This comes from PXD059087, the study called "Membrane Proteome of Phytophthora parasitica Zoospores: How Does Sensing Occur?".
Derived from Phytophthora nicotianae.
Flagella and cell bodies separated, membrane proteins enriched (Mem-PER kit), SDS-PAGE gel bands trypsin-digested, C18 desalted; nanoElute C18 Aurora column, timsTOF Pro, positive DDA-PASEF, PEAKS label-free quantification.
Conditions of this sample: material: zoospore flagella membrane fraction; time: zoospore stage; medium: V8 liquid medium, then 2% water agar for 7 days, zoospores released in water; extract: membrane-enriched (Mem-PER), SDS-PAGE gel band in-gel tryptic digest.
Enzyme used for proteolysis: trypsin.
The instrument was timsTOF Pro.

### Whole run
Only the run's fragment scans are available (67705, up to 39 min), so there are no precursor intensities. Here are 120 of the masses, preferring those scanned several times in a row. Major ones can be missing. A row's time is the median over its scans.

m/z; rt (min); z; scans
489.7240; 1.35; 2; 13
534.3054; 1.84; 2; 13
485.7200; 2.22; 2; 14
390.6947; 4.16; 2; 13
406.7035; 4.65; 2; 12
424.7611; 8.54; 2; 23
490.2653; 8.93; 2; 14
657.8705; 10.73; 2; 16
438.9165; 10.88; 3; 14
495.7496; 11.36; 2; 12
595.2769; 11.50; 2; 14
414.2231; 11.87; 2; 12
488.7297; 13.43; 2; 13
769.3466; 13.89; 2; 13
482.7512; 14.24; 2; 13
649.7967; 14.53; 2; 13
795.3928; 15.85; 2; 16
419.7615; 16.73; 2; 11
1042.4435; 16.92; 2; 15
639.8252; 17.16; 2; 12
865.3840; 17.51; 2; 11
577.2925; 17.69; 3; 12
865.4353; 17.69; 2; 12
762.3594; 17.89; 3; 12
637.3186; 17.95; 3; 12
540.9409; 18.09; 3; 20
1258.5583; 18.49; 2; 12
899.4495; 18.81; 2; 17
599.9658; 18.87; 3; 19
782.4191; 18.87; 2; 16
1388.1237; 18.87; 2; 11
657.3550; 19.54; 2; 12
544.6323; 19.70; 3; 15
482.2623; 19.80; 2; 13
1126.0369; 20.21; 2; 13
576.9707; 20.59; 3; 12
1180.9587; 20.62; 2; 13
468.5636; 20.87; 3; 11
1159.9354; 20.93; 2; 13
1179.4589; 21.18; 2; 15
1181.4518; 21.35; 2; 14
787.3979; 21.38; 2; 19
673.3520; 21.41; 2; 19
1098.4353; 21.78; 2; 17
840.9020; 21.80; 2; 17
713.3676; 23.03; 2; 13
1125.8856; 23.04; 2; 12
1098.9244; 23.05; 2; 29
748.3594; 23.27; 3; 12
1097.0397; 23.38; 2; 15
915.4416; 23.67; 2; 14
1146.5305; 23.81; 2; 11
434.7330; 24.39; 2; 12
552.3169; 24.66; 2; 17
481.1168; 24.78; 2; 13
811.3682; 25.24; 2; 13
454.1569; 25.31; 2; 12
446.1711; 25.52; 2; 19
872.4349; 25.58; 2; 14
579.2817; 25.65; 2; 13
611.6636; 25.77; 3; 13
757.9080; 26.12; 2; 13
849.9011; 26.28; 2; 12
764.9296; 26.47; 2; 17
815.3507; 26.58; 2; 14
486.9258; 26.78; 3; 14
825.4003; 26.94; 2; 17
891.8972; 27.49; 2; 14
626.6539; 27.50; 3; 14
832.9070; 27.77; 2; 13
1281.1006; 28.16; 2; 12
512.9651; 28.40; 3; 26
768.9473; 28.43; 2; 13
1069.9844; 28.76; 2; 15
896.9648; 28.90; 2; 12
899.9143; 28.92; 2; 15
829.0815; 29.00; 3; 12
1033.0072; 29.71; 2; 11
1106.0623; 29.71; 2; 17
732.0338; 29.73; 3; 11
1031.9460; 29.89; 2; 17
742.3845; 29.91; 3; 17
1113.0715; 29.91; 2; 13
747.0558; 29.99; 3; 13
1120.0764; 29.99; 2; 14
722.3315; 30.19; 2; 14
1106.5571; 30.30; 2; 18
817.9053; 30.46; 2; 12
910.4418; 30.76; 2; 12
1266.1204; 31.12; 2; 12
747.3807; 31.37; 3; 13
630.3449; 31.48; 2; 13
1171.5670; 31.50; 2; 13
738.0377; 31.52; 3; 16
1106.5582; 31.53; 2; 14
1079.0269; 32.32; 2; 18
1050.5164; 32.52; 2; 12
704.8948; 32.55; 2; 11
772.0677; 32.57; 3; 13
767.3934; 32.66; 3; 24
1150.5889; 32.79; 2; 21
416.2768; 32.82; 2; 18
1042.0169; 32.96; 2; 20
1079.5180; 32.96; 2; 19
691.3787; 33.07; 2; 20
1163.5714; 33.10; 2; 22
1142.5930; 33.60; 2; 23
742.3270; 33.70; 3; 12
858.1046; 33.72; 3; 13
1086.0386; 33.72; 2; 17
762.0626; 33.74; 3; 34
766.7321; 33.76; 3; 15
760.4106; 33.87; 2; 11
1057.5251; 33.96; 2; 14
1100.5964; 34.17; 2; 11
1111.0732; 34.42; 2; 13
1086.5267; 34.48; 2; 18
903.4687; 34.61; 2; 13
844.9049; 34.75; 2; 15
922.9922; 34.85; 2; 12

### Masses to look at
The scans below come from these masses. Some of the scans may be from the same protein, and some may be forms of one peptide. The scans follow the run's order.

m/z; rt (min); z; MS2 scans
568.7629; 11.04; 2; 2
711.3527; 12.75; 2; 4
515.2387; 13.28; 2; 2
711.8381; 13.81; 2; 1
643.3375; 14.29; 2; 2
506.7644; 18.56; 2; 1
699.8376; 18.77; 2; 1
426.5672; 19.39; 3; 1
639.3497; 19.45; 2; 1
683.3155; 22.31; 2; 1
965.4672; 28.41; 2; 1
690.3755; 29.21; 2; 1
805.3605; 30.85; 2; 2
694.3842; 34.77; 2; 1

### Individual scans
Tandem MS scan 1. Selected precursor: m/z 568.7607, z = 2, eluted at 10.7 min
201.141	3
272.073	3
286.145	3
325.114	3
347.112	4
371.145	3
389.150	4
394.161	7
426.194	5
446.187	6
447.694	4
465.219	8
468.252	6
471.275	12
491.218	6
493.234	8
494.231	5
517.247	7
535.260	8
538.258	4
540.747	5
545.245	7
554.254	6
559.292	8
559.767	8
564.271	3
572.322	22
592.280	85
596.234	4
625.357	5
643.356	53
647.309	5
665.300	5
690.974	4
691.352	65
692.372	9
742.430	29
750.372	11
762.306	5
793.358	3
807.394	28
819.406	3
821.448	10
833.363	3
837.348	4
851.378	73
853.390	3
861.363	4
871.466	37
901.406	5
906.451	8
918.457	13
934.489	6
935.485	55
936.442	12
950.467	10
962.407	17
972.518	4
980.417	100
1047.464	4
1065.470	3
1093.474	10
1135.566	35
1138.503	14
Proposed peptides:
  GVEC[Carbamidomethyl]VGC[Carbamidomethyl]VEK (confidence 0.99)
From: ADP-ribosylation factor GTPase-activating protein AGD10 (AM587_10008046, A0A0W8BV58)
Matched peaks:
y4+: 535.260
y5+ +G: 592.280
y6+ +V: 691.352
y7+ +C[Carbamidomethyl]: 851.378
y7++: 426.194
y8+ +E: 980.417
b3+ +GVE: 286.145
b5+ +C[Carbamidomethyl]V: 545.245
b7+ +GC[Carbamidomethyl]: 762.306
b8+ +V: 861.363
y4-H2O+: 517.247
y7-H2O+: 833.363
y8-H2O+: 962.407
precursor-H2O++: 559.767
internal VEC[Carbamidomethyl]: 389.150

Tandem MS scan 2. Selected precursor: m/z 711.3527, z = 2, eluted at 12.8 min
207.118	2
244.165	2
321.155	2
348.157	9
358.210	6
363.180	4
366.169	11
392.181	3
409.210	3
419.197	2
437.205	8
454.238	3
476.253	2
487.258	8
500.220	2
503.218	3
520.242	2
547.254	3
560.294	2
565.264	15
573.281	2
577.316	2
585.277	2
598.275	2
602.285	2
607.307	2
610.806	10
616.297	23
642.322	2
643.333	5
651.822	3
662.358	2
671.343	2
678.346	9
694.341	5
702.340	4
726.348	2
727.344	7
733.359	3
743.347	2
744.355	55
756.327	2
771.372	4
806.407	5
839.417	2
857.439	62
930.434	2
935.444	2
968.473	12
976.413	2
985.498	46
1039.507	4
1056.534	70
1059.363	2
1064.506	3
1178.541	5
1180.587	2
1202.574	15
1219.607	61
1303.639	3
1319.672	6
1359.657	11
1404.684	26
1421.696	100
Proposed peptides:
  TTYAQLQEENPK (confidence 0.99)
From: ADP-ribosylation factor GTPase-activating protein AGD10 (AM587_10008046, A0A0W8BV58)
Matched peaks:
y2+ +PK: 244.165
y3+ +N: 358.210
y4+ +E: 487.258
y5+ +E: 616.297
y6+ +Q: 744.355
y7+ +L: 857.439
y8+ +Q: 985.498
y9+ +A: 1056.534
y10+ +Y: 1219.607
b3+ +TTY: 366.169
b4+ +A: 437.205
b5+ +Q: 565.264
b6+ +L: 678.346
b7+ +Q: 806.407
b8+ +E: 935.444
b9+ +E: 1064.506
b10+ +N: 1178.541
y6-H2O+: 726.348
y7-H2O+: 839.417
y8-NH3+: 968.473
y9-NH3+: 1039.507
y10-NH3+: 1202.574
y11-NH3+: 1303.639
y11-H2O++: 651.822
b3-H2O+: 348.157
b4-H2O+: 419.197
b5-H2O+: 547.254
a4+: 409.210
precursor-H2O++: 702.340
precursor+: 1421.696
internal YAQL: 476.253

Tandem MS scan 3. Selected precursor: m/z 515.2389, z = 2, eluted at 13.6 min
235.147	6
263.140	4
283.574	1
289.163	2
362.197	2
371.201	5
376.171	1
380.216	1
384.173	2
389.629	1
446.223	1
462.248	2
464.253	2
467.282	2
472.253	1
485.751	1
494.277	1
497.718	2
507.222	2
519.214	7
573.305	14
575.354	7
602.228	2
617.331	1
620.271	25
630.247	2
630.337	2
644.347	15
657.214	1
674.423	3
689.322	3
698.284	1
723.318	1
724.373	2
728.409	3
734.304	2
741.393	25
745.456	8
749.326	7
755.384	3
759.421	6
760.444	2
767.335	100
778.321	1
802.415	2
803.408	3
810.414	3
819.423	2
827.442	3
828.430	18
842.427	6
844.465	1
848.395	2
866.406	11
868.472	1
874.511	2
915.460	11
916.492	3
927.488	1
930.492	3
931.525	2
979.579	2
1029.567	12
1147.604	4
Proposed peptides:
  YVFTDDNR (confidence 0.99)
From: SAM50 protein SPAC17C9.06 (AM587_10012751, W2IDC6)
Matched peaks:
y2+ +NR: 289.163
y4+ +DD: 519.214
y5+ +T: 620.271
y6+ +F: 767.335
y6++: 384.173
y7+ +V: 866.406
b2+ +YV: 263.140
y6-H2O+: 749.326
y7-H2O+: 848.395
a2+: 235.147

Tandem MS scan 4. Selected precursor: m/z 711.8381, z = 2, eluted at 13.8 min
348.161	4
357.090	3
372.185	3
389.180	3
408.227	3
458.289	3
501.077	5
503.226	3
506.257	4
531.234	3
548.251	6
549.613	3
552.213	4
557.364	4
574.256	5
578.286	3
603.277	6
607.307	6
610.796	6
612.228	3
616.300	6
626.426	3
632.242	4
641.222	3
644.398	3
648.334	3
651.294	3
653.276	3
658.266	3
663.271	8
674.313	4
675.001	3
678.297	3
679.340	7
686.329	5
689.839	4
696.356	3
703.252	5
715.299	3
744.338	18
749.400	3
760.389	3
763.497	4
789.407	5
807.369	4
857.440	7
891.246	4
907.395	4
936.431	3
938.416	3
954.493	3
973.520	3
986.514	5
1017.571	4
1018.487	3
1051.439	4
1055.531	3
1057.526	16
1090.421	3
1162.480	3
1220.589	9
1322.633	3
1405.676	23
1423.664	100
Compared with scan 2, the neutral mass is about 0.97 Da heavier. The peaks in common include scan 2's y5+ and y7+. Shifted by that mass: scan 2's b8+ to 936.431, y9+ to 1057.526, y10+ to 1220.589.
Proposed peptides:
  TTYAQ[Deamidated]LQEENPK (confidence 0.98)
From: ADP-ribosylation factor GTPase-activating protein AGD10 (AM587_10008046, A0A0W8BV58)
Matched peaks:
y5+: 616.300
y7+ +LQ: 857.440
y9+ +AQ[Deamidated]: 1057.526
y10+ +Y: 1220.589
y10++: 610.796
b6+: 679.340
b8+ +QE: 936.431
b3-H2O+: 348.161
b10-NH3+: 1162.480

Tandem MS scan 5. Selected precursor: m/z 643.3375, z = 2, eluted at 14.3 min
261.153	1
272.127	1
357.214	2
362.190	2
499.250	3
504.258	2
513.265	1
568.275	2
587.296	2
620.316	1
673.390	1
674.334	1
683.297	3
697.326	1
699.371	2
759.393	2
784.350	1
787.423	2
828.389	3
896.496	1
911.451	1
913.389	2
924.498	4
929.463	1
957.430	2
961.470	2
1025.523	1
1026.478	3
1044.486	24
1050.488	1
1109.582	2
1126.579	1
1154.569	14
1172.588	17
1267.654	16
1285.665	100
Proposed peptides:
  IKDTESLHTEL (confidence 0.99)
From: ADP-ribosylation factor GTPase-activating protein AGD10 (AM587_10008046, A0A0W8BV58)
Matched peaks:
y3+ +TEL: 362.190
y4+ +H: 499.250
y6+ +SL: 699.371
y8+ +TE: 929.463
y9+ +D: 1044.486
y10+ +K: 1172.588
b3+ +IKD: 357.214
b5+ +TE: 587.296
b6+ +S: 674.334
b7+ +L: 787.423
b9+ +HT: 1025.523
b9++: 513.265
b10+ +E: 1154.569
y8-H2O+: 911.451
y9-H2O+: 1026.478
b9-H2O++: 504.258
a10+: 1126.579
precursor+: 1285.665

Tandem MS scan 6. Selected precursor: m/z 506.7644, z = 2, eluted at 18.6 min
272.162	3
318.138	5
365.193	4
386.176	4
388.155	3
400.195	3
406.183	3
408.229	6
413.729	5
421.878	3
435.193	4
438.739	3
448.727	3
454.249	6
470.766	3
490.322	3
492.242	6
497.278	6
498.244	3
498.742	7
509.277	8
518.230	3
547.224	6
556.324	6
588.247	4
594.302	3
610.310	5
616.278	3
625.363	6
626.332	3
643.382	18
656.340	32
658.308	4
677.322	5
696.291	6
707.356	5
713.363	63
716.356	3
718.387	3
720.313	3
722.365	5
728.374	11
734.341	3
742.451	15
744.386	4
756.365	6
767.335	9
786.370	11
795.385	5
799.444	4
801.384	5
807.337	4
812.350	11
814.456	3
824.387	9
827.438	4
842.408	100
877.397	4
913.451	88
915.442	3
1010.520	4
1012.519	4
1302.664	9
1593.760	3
Proposed peptides:
  VAEGFTFNK (confidence 0.98)
From: aspartyl aminopeptidase (AM587_10010209, A0A0W8BYI5)
Matched peaks:
y3+ +FNK: 408.229
y4+ +T: 509.277
y5+ +F: 656.340
y6+ +G: 713.363
y7+ +E: 842.408
y8+ +A: 913.451
y4-NH3+: 492.242
y7-H2O+: 824.387
b7-H2O+: 734.341
a3+: 272.162
precursor-NH3++: 498.244
precursor+: 1012.519
internal EGFT: 435.193

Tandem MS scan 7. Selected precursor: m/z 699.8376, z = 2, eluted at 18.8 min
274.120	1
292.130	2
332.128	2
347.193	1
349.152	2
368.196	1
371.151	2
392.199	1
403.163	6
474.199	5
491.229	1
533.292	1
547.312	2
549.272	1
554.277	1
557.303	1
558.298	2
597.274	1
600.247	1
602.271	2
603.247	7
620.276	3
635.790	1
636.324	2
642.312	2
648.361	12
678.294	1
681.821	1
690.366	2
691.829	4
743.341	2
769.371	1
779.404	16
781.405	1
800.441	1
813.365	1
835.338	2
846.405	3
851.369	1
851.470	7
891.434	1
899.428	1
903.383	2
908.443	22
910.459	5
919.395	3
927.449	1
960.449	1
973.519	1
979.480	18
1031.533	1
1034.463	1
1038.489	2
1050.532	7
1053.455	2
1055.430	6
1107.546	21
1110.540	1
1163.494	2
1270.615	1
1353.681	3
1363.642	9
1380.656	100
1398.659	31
Proposed peptides:
  QYGAAEMTSIEAK (confidence 0.99)
From: ADP-ribosylation factor GTPase-activating protein AGD10 (AM587_10008046, A0A0W8BV58)
Matched peaks:
y3+ +EAK: 347.193
y5+ +SI: 547.312
y6+ +T: 648.361
y7+ +M: 779.404
y8+ +E: 908.443
y9+ +A: 979.480
y10+ +A: 1050.532
y11+ +G: 1107.546
y11++: 554.277
y12+ +Y: 1270.615
b2+ +QY: 292.130
b3+ +G: 349.152
b5+ +AA: 491.229
b6+ +E: 620.276
y8-NH3+: 891.434
b2-H2O+: 274.120
b3-NH3+: 332.128
b4-NH3+: 403.163
b5-NH3+: 474.199
b6-H2O+: 602.271
b6-NH3+: 603.247
b8-NH3+: 835.338
b10-H2O+: 1034.463
b11-H2O+: 1163.494
precursor+: 1398.659

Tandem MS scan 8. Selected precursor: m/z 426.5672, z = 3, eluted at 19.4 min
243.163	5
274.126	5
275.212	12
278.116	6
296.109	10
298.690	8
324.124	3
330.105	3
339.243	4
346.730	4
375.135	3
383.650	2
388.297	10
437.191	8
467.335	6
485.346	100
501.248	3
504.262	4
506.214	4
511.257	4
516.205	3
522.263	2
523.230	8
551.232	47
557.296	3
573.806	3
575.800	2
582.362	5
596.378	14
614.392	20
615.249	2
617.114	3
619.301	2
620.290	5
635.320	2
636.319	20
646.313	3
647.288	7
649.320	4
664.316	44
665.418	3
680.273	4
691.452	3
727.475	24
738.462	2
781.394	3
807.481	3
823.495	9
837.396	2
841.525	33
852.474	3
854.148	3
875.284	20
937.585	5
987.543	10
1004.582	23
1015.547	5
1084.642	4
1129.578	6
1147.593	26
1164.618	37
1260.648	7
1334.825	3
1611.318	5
Proposed peptides:
  LC[Carbamidomethyl]YNLEPLKK (confidence 0.99)
From: ADP-ribosylation factor GTPase-activating protein AGD10 (AM587_10008046, A0A0W8BV58)
Matched peaks:
y2+ +KK: 275.212
y3+ +L: 388.297
y4+ +P: 485.346
y5+ +E: 614.392
y6+ +L: 727.475
y7+ +N: 841.525
y8+ +Y: 1004.582
y9+ +C[Carbamidomethyl]: 1164.618
b2+ +LC[Carbamidomethyl]: 274.126
b3+ +Y: 437.191
b4+ +N: 551.232
b5+ +L: 664.316
y4-H2O+: 467.335
y5-H2O+: 596.378
y5-H2O++: 298.690
y7-H2O+: 823.495
y8-NH3+: 987.543
y9-NH3+: 1147.593
y9-H2O++: 573.806
b5-H2O+: 646.313
b5-NH3+: 647.288
b9-H2O++: 557.296
a5+: 636.319
internal YN: 278.116
internal PLK: 339.243

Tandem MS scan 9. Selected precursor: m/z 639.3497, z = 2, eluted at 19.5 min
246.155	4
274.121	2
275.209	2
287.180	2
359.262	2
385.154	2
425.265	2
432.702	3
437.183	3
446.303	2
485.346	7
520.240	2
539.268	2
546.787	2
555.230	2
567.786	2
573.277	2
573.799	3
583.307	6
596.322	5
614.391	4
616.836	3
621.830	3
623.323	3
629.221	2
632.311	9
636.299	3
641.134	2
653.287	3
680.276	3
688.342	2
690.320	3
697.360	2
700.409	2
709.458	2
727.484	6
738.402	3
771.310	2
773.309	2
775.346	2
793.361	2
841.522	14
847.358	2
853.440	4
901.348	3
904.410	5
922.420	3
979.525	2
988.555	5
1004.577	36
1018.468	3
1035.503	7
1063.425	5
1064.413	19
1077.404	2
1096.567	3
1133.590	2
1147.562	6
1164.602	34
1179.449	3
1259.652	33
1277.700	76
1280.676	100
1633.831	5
Same neutral mass as scan 8, in a different charge state and at about the same time. Shared peaks include that scan's b3+, y2+, y4+, y5+, y6+, y7+, y8+ and y9+.
Proposed peptides:
  LC[Carbamidomethyl]YNLEPLKK (confidence 0.99)
From: ADP-ribosylation factor GTPase-activating protein AGD10 (AM587_10008046, A0A0W8BV58)
Matched peaks:
y2+ +KK: 275.209
y4+ +PL: 485.346
y5+ +E: 614.391
y6+ +L: 727.484
y7+ +N: 841.522
y8+ +Y: 1004.577
y9+ +C[Carbamidomethyl]: 1164.602
b2+ +LC[Carbamidomethyl]: 274.121
b3+ +Y: 437.183
b6+ +NLE: 793.361
y6-H2O+: 709.458
y9-NH3+: 1147.562
y9-H2O++: 573.799
b6-H2O+: 775.346
precursor+: 1277.700
internal YNLE: 520.240

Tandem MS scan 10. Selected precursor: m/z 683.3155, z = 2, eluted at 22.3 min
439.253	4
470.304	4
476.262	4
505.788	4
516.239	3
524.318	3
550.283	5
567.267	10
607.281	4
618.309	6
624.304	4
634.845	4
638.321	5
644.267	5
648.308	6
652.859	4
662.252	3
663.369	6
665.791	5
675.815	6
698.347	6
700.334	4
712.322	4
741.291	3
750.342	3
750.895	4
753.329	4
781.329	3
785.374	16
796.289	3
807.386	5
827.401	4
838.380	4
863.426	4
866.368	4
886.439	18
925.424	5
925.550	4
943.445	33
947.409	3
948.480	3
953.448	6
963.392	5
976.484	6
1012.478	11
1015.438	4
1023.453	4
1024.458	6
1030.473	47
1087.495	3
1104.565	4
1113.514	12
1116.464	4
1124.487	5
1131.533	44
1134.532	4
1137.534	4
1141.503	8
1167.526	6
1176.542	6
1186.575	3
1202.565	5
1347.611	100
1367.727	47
Proposed peptides:
  YATSGTSC[Carbamidomethyl]FLMK (confidence 0.99)
From: aspartyl aminopeptidase (AM587_10010209, A0A0W8BYI5)
Matched peaks:
y5+: 698.347
y6+ +S: 785.374
y7+ +T: 886.439
y8+ +G: 943.445
y9+ +S: 1030.473
y10+ +T: 1131.533
y11+ +A: 1202.565
y8-H2O+: 925.424
y9-H2O+: 1012.478
y10-H2O+: 1113.514

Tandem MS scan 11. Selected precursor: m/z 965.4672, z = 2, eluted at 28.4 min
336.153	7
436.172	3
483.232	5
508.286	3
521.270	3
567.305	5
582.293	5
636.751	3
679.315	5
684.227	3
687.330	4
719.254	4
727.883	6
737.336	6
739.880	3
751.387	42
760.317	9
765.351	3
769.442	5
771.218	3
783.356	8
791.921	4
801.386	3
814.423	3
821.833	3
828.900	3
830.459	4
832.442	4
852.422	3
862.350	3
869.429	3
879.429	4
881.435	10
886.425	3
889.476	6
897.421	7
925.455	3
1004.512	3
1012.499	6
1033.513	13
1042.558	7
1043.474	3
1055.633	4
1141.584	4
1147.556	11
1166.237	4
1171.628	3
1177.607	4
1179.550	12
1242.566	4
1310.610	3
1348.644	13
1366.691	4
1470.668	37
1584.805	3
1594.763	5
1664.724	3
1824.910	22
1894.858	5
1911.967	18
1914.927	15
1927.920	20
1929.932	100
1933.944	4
Proposed peptides:
  AYTFVNSNPGQPAC[Carbamidomethyl]YLK (confidence 0.90)
From: Apple domain-containing protein (L917_10903, W2L0R5)
Matched peaks:
y6+: 751.387
y7+ +Q: 879.429
y9+ +PG: 1033.513
y10+ +N: 1147.556
y12+ +NS: 1348.644
y14+ +FV: 1594.763
b3+ +AYT: 336.153
b4+ +F: 483.232
b5+ +V: 582.293
b7+ +NS: 783.356
b8+ +N: 897.421
b11+ +PGQ: 1179.550
b6-NH3+: 679.315
b7-H2O+: 765.351

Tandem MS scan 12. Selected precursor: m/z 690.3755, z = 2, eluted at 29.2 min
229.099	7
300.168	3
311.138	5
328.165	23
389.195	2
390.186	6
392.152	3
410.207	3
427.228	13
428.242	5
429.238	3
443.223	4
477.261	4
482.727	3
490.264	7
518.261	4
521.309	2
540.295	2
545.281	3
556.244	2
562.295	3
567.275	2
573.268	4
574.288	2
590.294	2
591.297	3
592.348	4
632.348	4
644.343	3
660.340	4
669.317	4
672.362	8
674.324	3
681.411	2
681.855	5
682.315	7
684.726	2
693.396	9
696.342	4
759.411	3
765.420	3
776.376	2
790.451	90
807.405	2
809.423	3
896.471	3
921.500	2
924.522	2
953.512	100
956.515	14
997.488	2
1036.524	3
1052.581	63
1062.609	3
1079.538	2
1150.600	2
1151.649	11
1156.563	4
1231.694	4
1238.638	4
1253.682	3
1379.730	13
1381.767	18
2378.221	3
Proposed peptides:
  NNVVYPTAGGLFK (confidence 0.99)
From: SAM50 protein SPAC17C9.06 (AM587_10012751, W2IDC6)
Matched peaks:
y5+: 521.309
y6+ +A: 592.348
y7+ +T: 693.396
y8+ +P: 790.451
y9+ +Y: 953.512
y9++: 477.261
y10+ +V: 1052.581
y11+ +V: 1151.649
b3+ +NNV: 328.165
b4+ +V: 427.228
b5+ +Y: 590.294
b3-NH3+: 311.138
b4-NH3+: 410.207
b5-NH3+: 573.268
a3+: 300.168
precursor-NH3++: 681.855
precursor+: 1379.730

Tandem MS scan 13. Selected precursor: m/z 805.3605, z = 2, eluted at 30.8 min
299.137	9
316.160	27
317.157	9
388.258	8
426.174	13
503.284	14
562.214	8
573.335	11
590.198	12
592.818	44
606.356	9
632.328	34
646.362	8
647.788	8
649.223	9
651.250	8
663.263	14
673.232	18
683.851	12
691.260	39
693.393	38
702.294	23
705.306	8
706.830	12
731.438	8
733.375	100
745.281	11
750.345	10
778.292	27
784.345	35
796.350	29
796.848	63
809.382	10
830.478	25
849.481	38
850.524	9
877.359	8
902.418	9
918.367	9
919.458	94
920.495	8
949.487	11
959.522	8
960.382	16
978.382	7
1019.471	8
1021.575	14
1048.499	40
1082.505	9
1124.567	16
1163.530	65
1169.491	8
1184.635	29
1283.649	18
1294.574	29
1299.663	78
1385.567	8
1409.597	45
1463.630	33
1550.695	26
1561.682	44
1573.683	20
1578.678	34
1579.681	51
Proposed peptides:
  SIDMDEWTEDQLK (confidence 0.99)
From: ADP-ribosylation factor GTPase-activating protein AGD10 (AM587_10008046, A0A0W8BV58)
Matched peaks:
y3+ +QLK: 388.258
y4+ +D: 503.284
y5+ +E: 632.328
y6+ +T: 733.375
y7+ +W: 919.458
y8+ +E: 1048.499
y9+ +D: 1163.530
y10+ +M: 1294.574
y10++: 647.788
y11+ +D: 1409.597
y11++: 705.306
b5+: 562.214
b6+ +E: 691.260
b8+ +WT: 978.382
b8-H2O+: 960.382
precursor-H2O++: 796.350
precursor-NH3++: 796.848
Apparently also in the isolation window: FYDPQEGSILLDGR (2+, m/z 805.41): y5+ 573.335, y8+ 830.478, y9+ 959.522, y11+ 1184.635, y12+ 1299.663

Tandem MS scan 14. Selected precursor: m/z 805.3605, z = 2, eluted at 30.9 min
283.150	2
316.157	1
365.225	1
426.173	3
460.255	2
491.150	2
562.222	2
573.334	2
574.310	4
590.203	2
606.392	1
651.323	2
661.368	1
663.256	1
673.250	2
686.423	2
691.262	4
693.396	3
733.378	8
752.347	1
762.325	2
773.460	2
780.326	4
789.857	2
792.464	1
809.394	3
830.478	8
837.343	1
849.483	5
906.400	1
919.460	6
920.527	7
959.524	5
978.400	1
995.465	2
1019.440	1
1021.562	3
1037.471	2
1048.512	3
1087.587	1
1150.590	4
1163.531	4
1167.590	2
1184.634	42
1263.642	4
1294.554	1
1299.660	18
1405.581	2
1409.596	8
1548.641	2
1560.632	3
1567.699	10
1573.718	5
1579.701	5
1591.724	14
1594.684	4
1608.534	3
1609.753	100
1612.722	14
Same precursor as scan 13 and at about the same time. Recurring here: scan 13's b6+, b8+, y6+, y7+, y8+, y9+, y10+ and y11+.
Proposed peptides:
  SIDMDEWTEDQLK (confidence 0.90)
From: ADP-ribosylation factor GTPase-activating protein AGD10 (AM587_10008046, A0A0W8BV58)
Matched peaks:
y6+: 733.378
y7+ +W: 919.460
y8+ +E: 1048.512
y9+ +D: 1163.531
y10+ +M: 1294.554
y11+ +D: 1409.596
b3+ +SID: 316.157
b5+ +MD: 562.222
b6+ +E: 691.262
b8+ +WT: 978.400
b6-H2O+: 673.250
Apparently also in the isolation window: FYDPQEGSILLDGR (2+, m/z 805.41): y4+ 460.255, y6+ 686.423, y7+ 773.460, b6+ 780.326, y8+ 830.478, b7+ 837.343, y9+ 959.524, b9+ 1037.471, y10+ 1087.587, y11+ 1184.634, b11+ 1263.642, y12+ 1299.660

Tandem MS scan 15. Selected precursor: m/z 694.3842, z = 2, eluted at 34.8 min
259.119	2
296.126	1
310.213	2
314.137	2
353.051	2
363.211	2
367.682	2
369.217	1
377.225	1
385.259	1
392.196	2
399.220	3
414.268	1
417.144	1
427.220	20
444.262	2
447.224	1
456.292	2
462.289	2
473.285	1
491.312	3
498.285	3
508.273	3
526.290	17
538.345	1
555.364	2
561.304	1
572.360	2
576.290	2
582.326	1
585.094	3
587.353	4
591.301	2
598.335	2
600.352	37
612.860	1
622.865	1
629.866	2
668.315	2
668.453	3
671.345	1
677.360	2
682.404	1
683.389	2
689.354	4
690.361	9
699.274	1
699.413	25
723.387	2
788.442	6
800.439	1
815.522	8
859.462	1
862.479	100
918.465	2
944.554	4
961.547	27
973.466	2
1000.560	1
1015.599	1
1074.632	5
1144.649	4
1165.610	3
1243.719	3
Proposed peptides:
  [Acetyl]-SSPLVYVPTQVR (confidence 0.99)
From: ADP-ribosylation factor GTPase-activating protein AGD10 (AM587_10008046, A0A0W8BV58)
Matched peaks:
y5+: 600.352
y6+ +V: 699.413
y7+ +Y: 862.479
y8+ +V: 961.547
y9+ +L: 1074.632
y11++ +SP: 629.866
b3+ +[Acetyl]-SSP: 314.137
b4+ +L: 427.220
b5+ +V: 526.290
b6+ +Y: 689.354
y5-H2O+: 582.326
b3-H2O+: 296.126
b5-H2O+: 508.273
b6-H2O+: 671.345
internal PLV: 310.213

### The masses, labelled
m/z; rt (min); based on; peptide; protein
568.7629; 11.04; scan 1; GVEC[Carbamidomethyl]VGC[Carbamidomethyl]VEK; ADP-ribosylation factor GTPase-activating protein AGD10 (A0A0W8BV58)
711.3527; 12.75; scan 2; TTYAQLQEENPK; ADP-ribosylation factor GTPase-activating protein AGD10 (A0A0W8BV58)
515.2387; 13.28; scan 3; YVFTDDNR; SAM50 protein SPAC17C9.06 (W2IDC6)
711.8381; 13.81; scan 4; TTYAQ[Deamidated]LQEENPK; ADP-ribosylation factor GTPase-activating protein AGD10 (A0A0W8BV58)
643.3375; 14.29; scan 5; IKDTESLHTEL; ADP-ribosylation factor GTPase-activating protein AGD10 (A0A0W8BV58)
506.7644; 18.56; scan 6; VAEGFTFNK; aspartyl aminopeptidase (A0A0W8BYI5)
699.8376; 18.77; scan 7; QYGAAEMTSIEAK; ADP-ribosylation factor GTPase-activating protein AGD10 (A0A0W8BV58)
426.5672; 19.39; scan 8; LC[Carbamidomethyl]YNLEPLKK; ADP-ribosylation factor GTPase-activating protein AGD10 (A0A0W8BV58)
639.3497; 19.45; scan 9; LC[Carbamidomethyl]YNLEPLKK; ADP-ribosylation factor GTPase-activating protein AGD10 (A0A0W8BV58)
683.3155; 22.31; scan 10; YATSGTSC[Carbamidomethyl]FLMK; aspartyl aminopeptidase (A0A0W8BYI5)
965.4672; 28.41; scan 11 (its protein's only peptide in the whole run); AYTFVNSNPGQPAC[Carbamidomethyl]YLK; Apple domain-containing protein (W2L0R5) (rests on one peptide)
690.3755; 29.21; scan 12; NNVVYPTAGGLFK; SAM50 protein SPAC17C9.06 (W2IDC6)
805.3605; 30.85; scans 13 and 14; SIDMDEWTEDQLK; ADP-ribosylation factor GTPase-activating protein AGD10 (A0A0W8BV58)
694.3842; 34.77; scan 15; [Acetyl]-SSPLVYVPTQVR; ADP-ribosylation factor GTPase-activating protein AGD10 (A0A0W8BV58)

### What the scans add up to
- Scans 1, 2, 4, 5, 7, 8, 9, 13, 14 and 15: 7 peptides of ADP-ribosylation factor GTPase-activating protein AGD10 (AM587_10008046, A0A0W8BV58). These scans cover residues 2-13, 68-80, 96-108, 447-458, 484-493, 550-559 and 566-576 of its 576 residues.
- Scans 3 and 12: 2 peptides of SAM50 protein SPAC17C9.06 (AM587_10012751, W2IDC6). These scans cover residues 243-263 of its 463 residues.
- Scans 6 and 10: 2 peptides of aspartyl aminopeptidase (AM587_10010209, A0A0W8BYI5). These scans cover residues 172-180 and 368-379 of its 462 residues.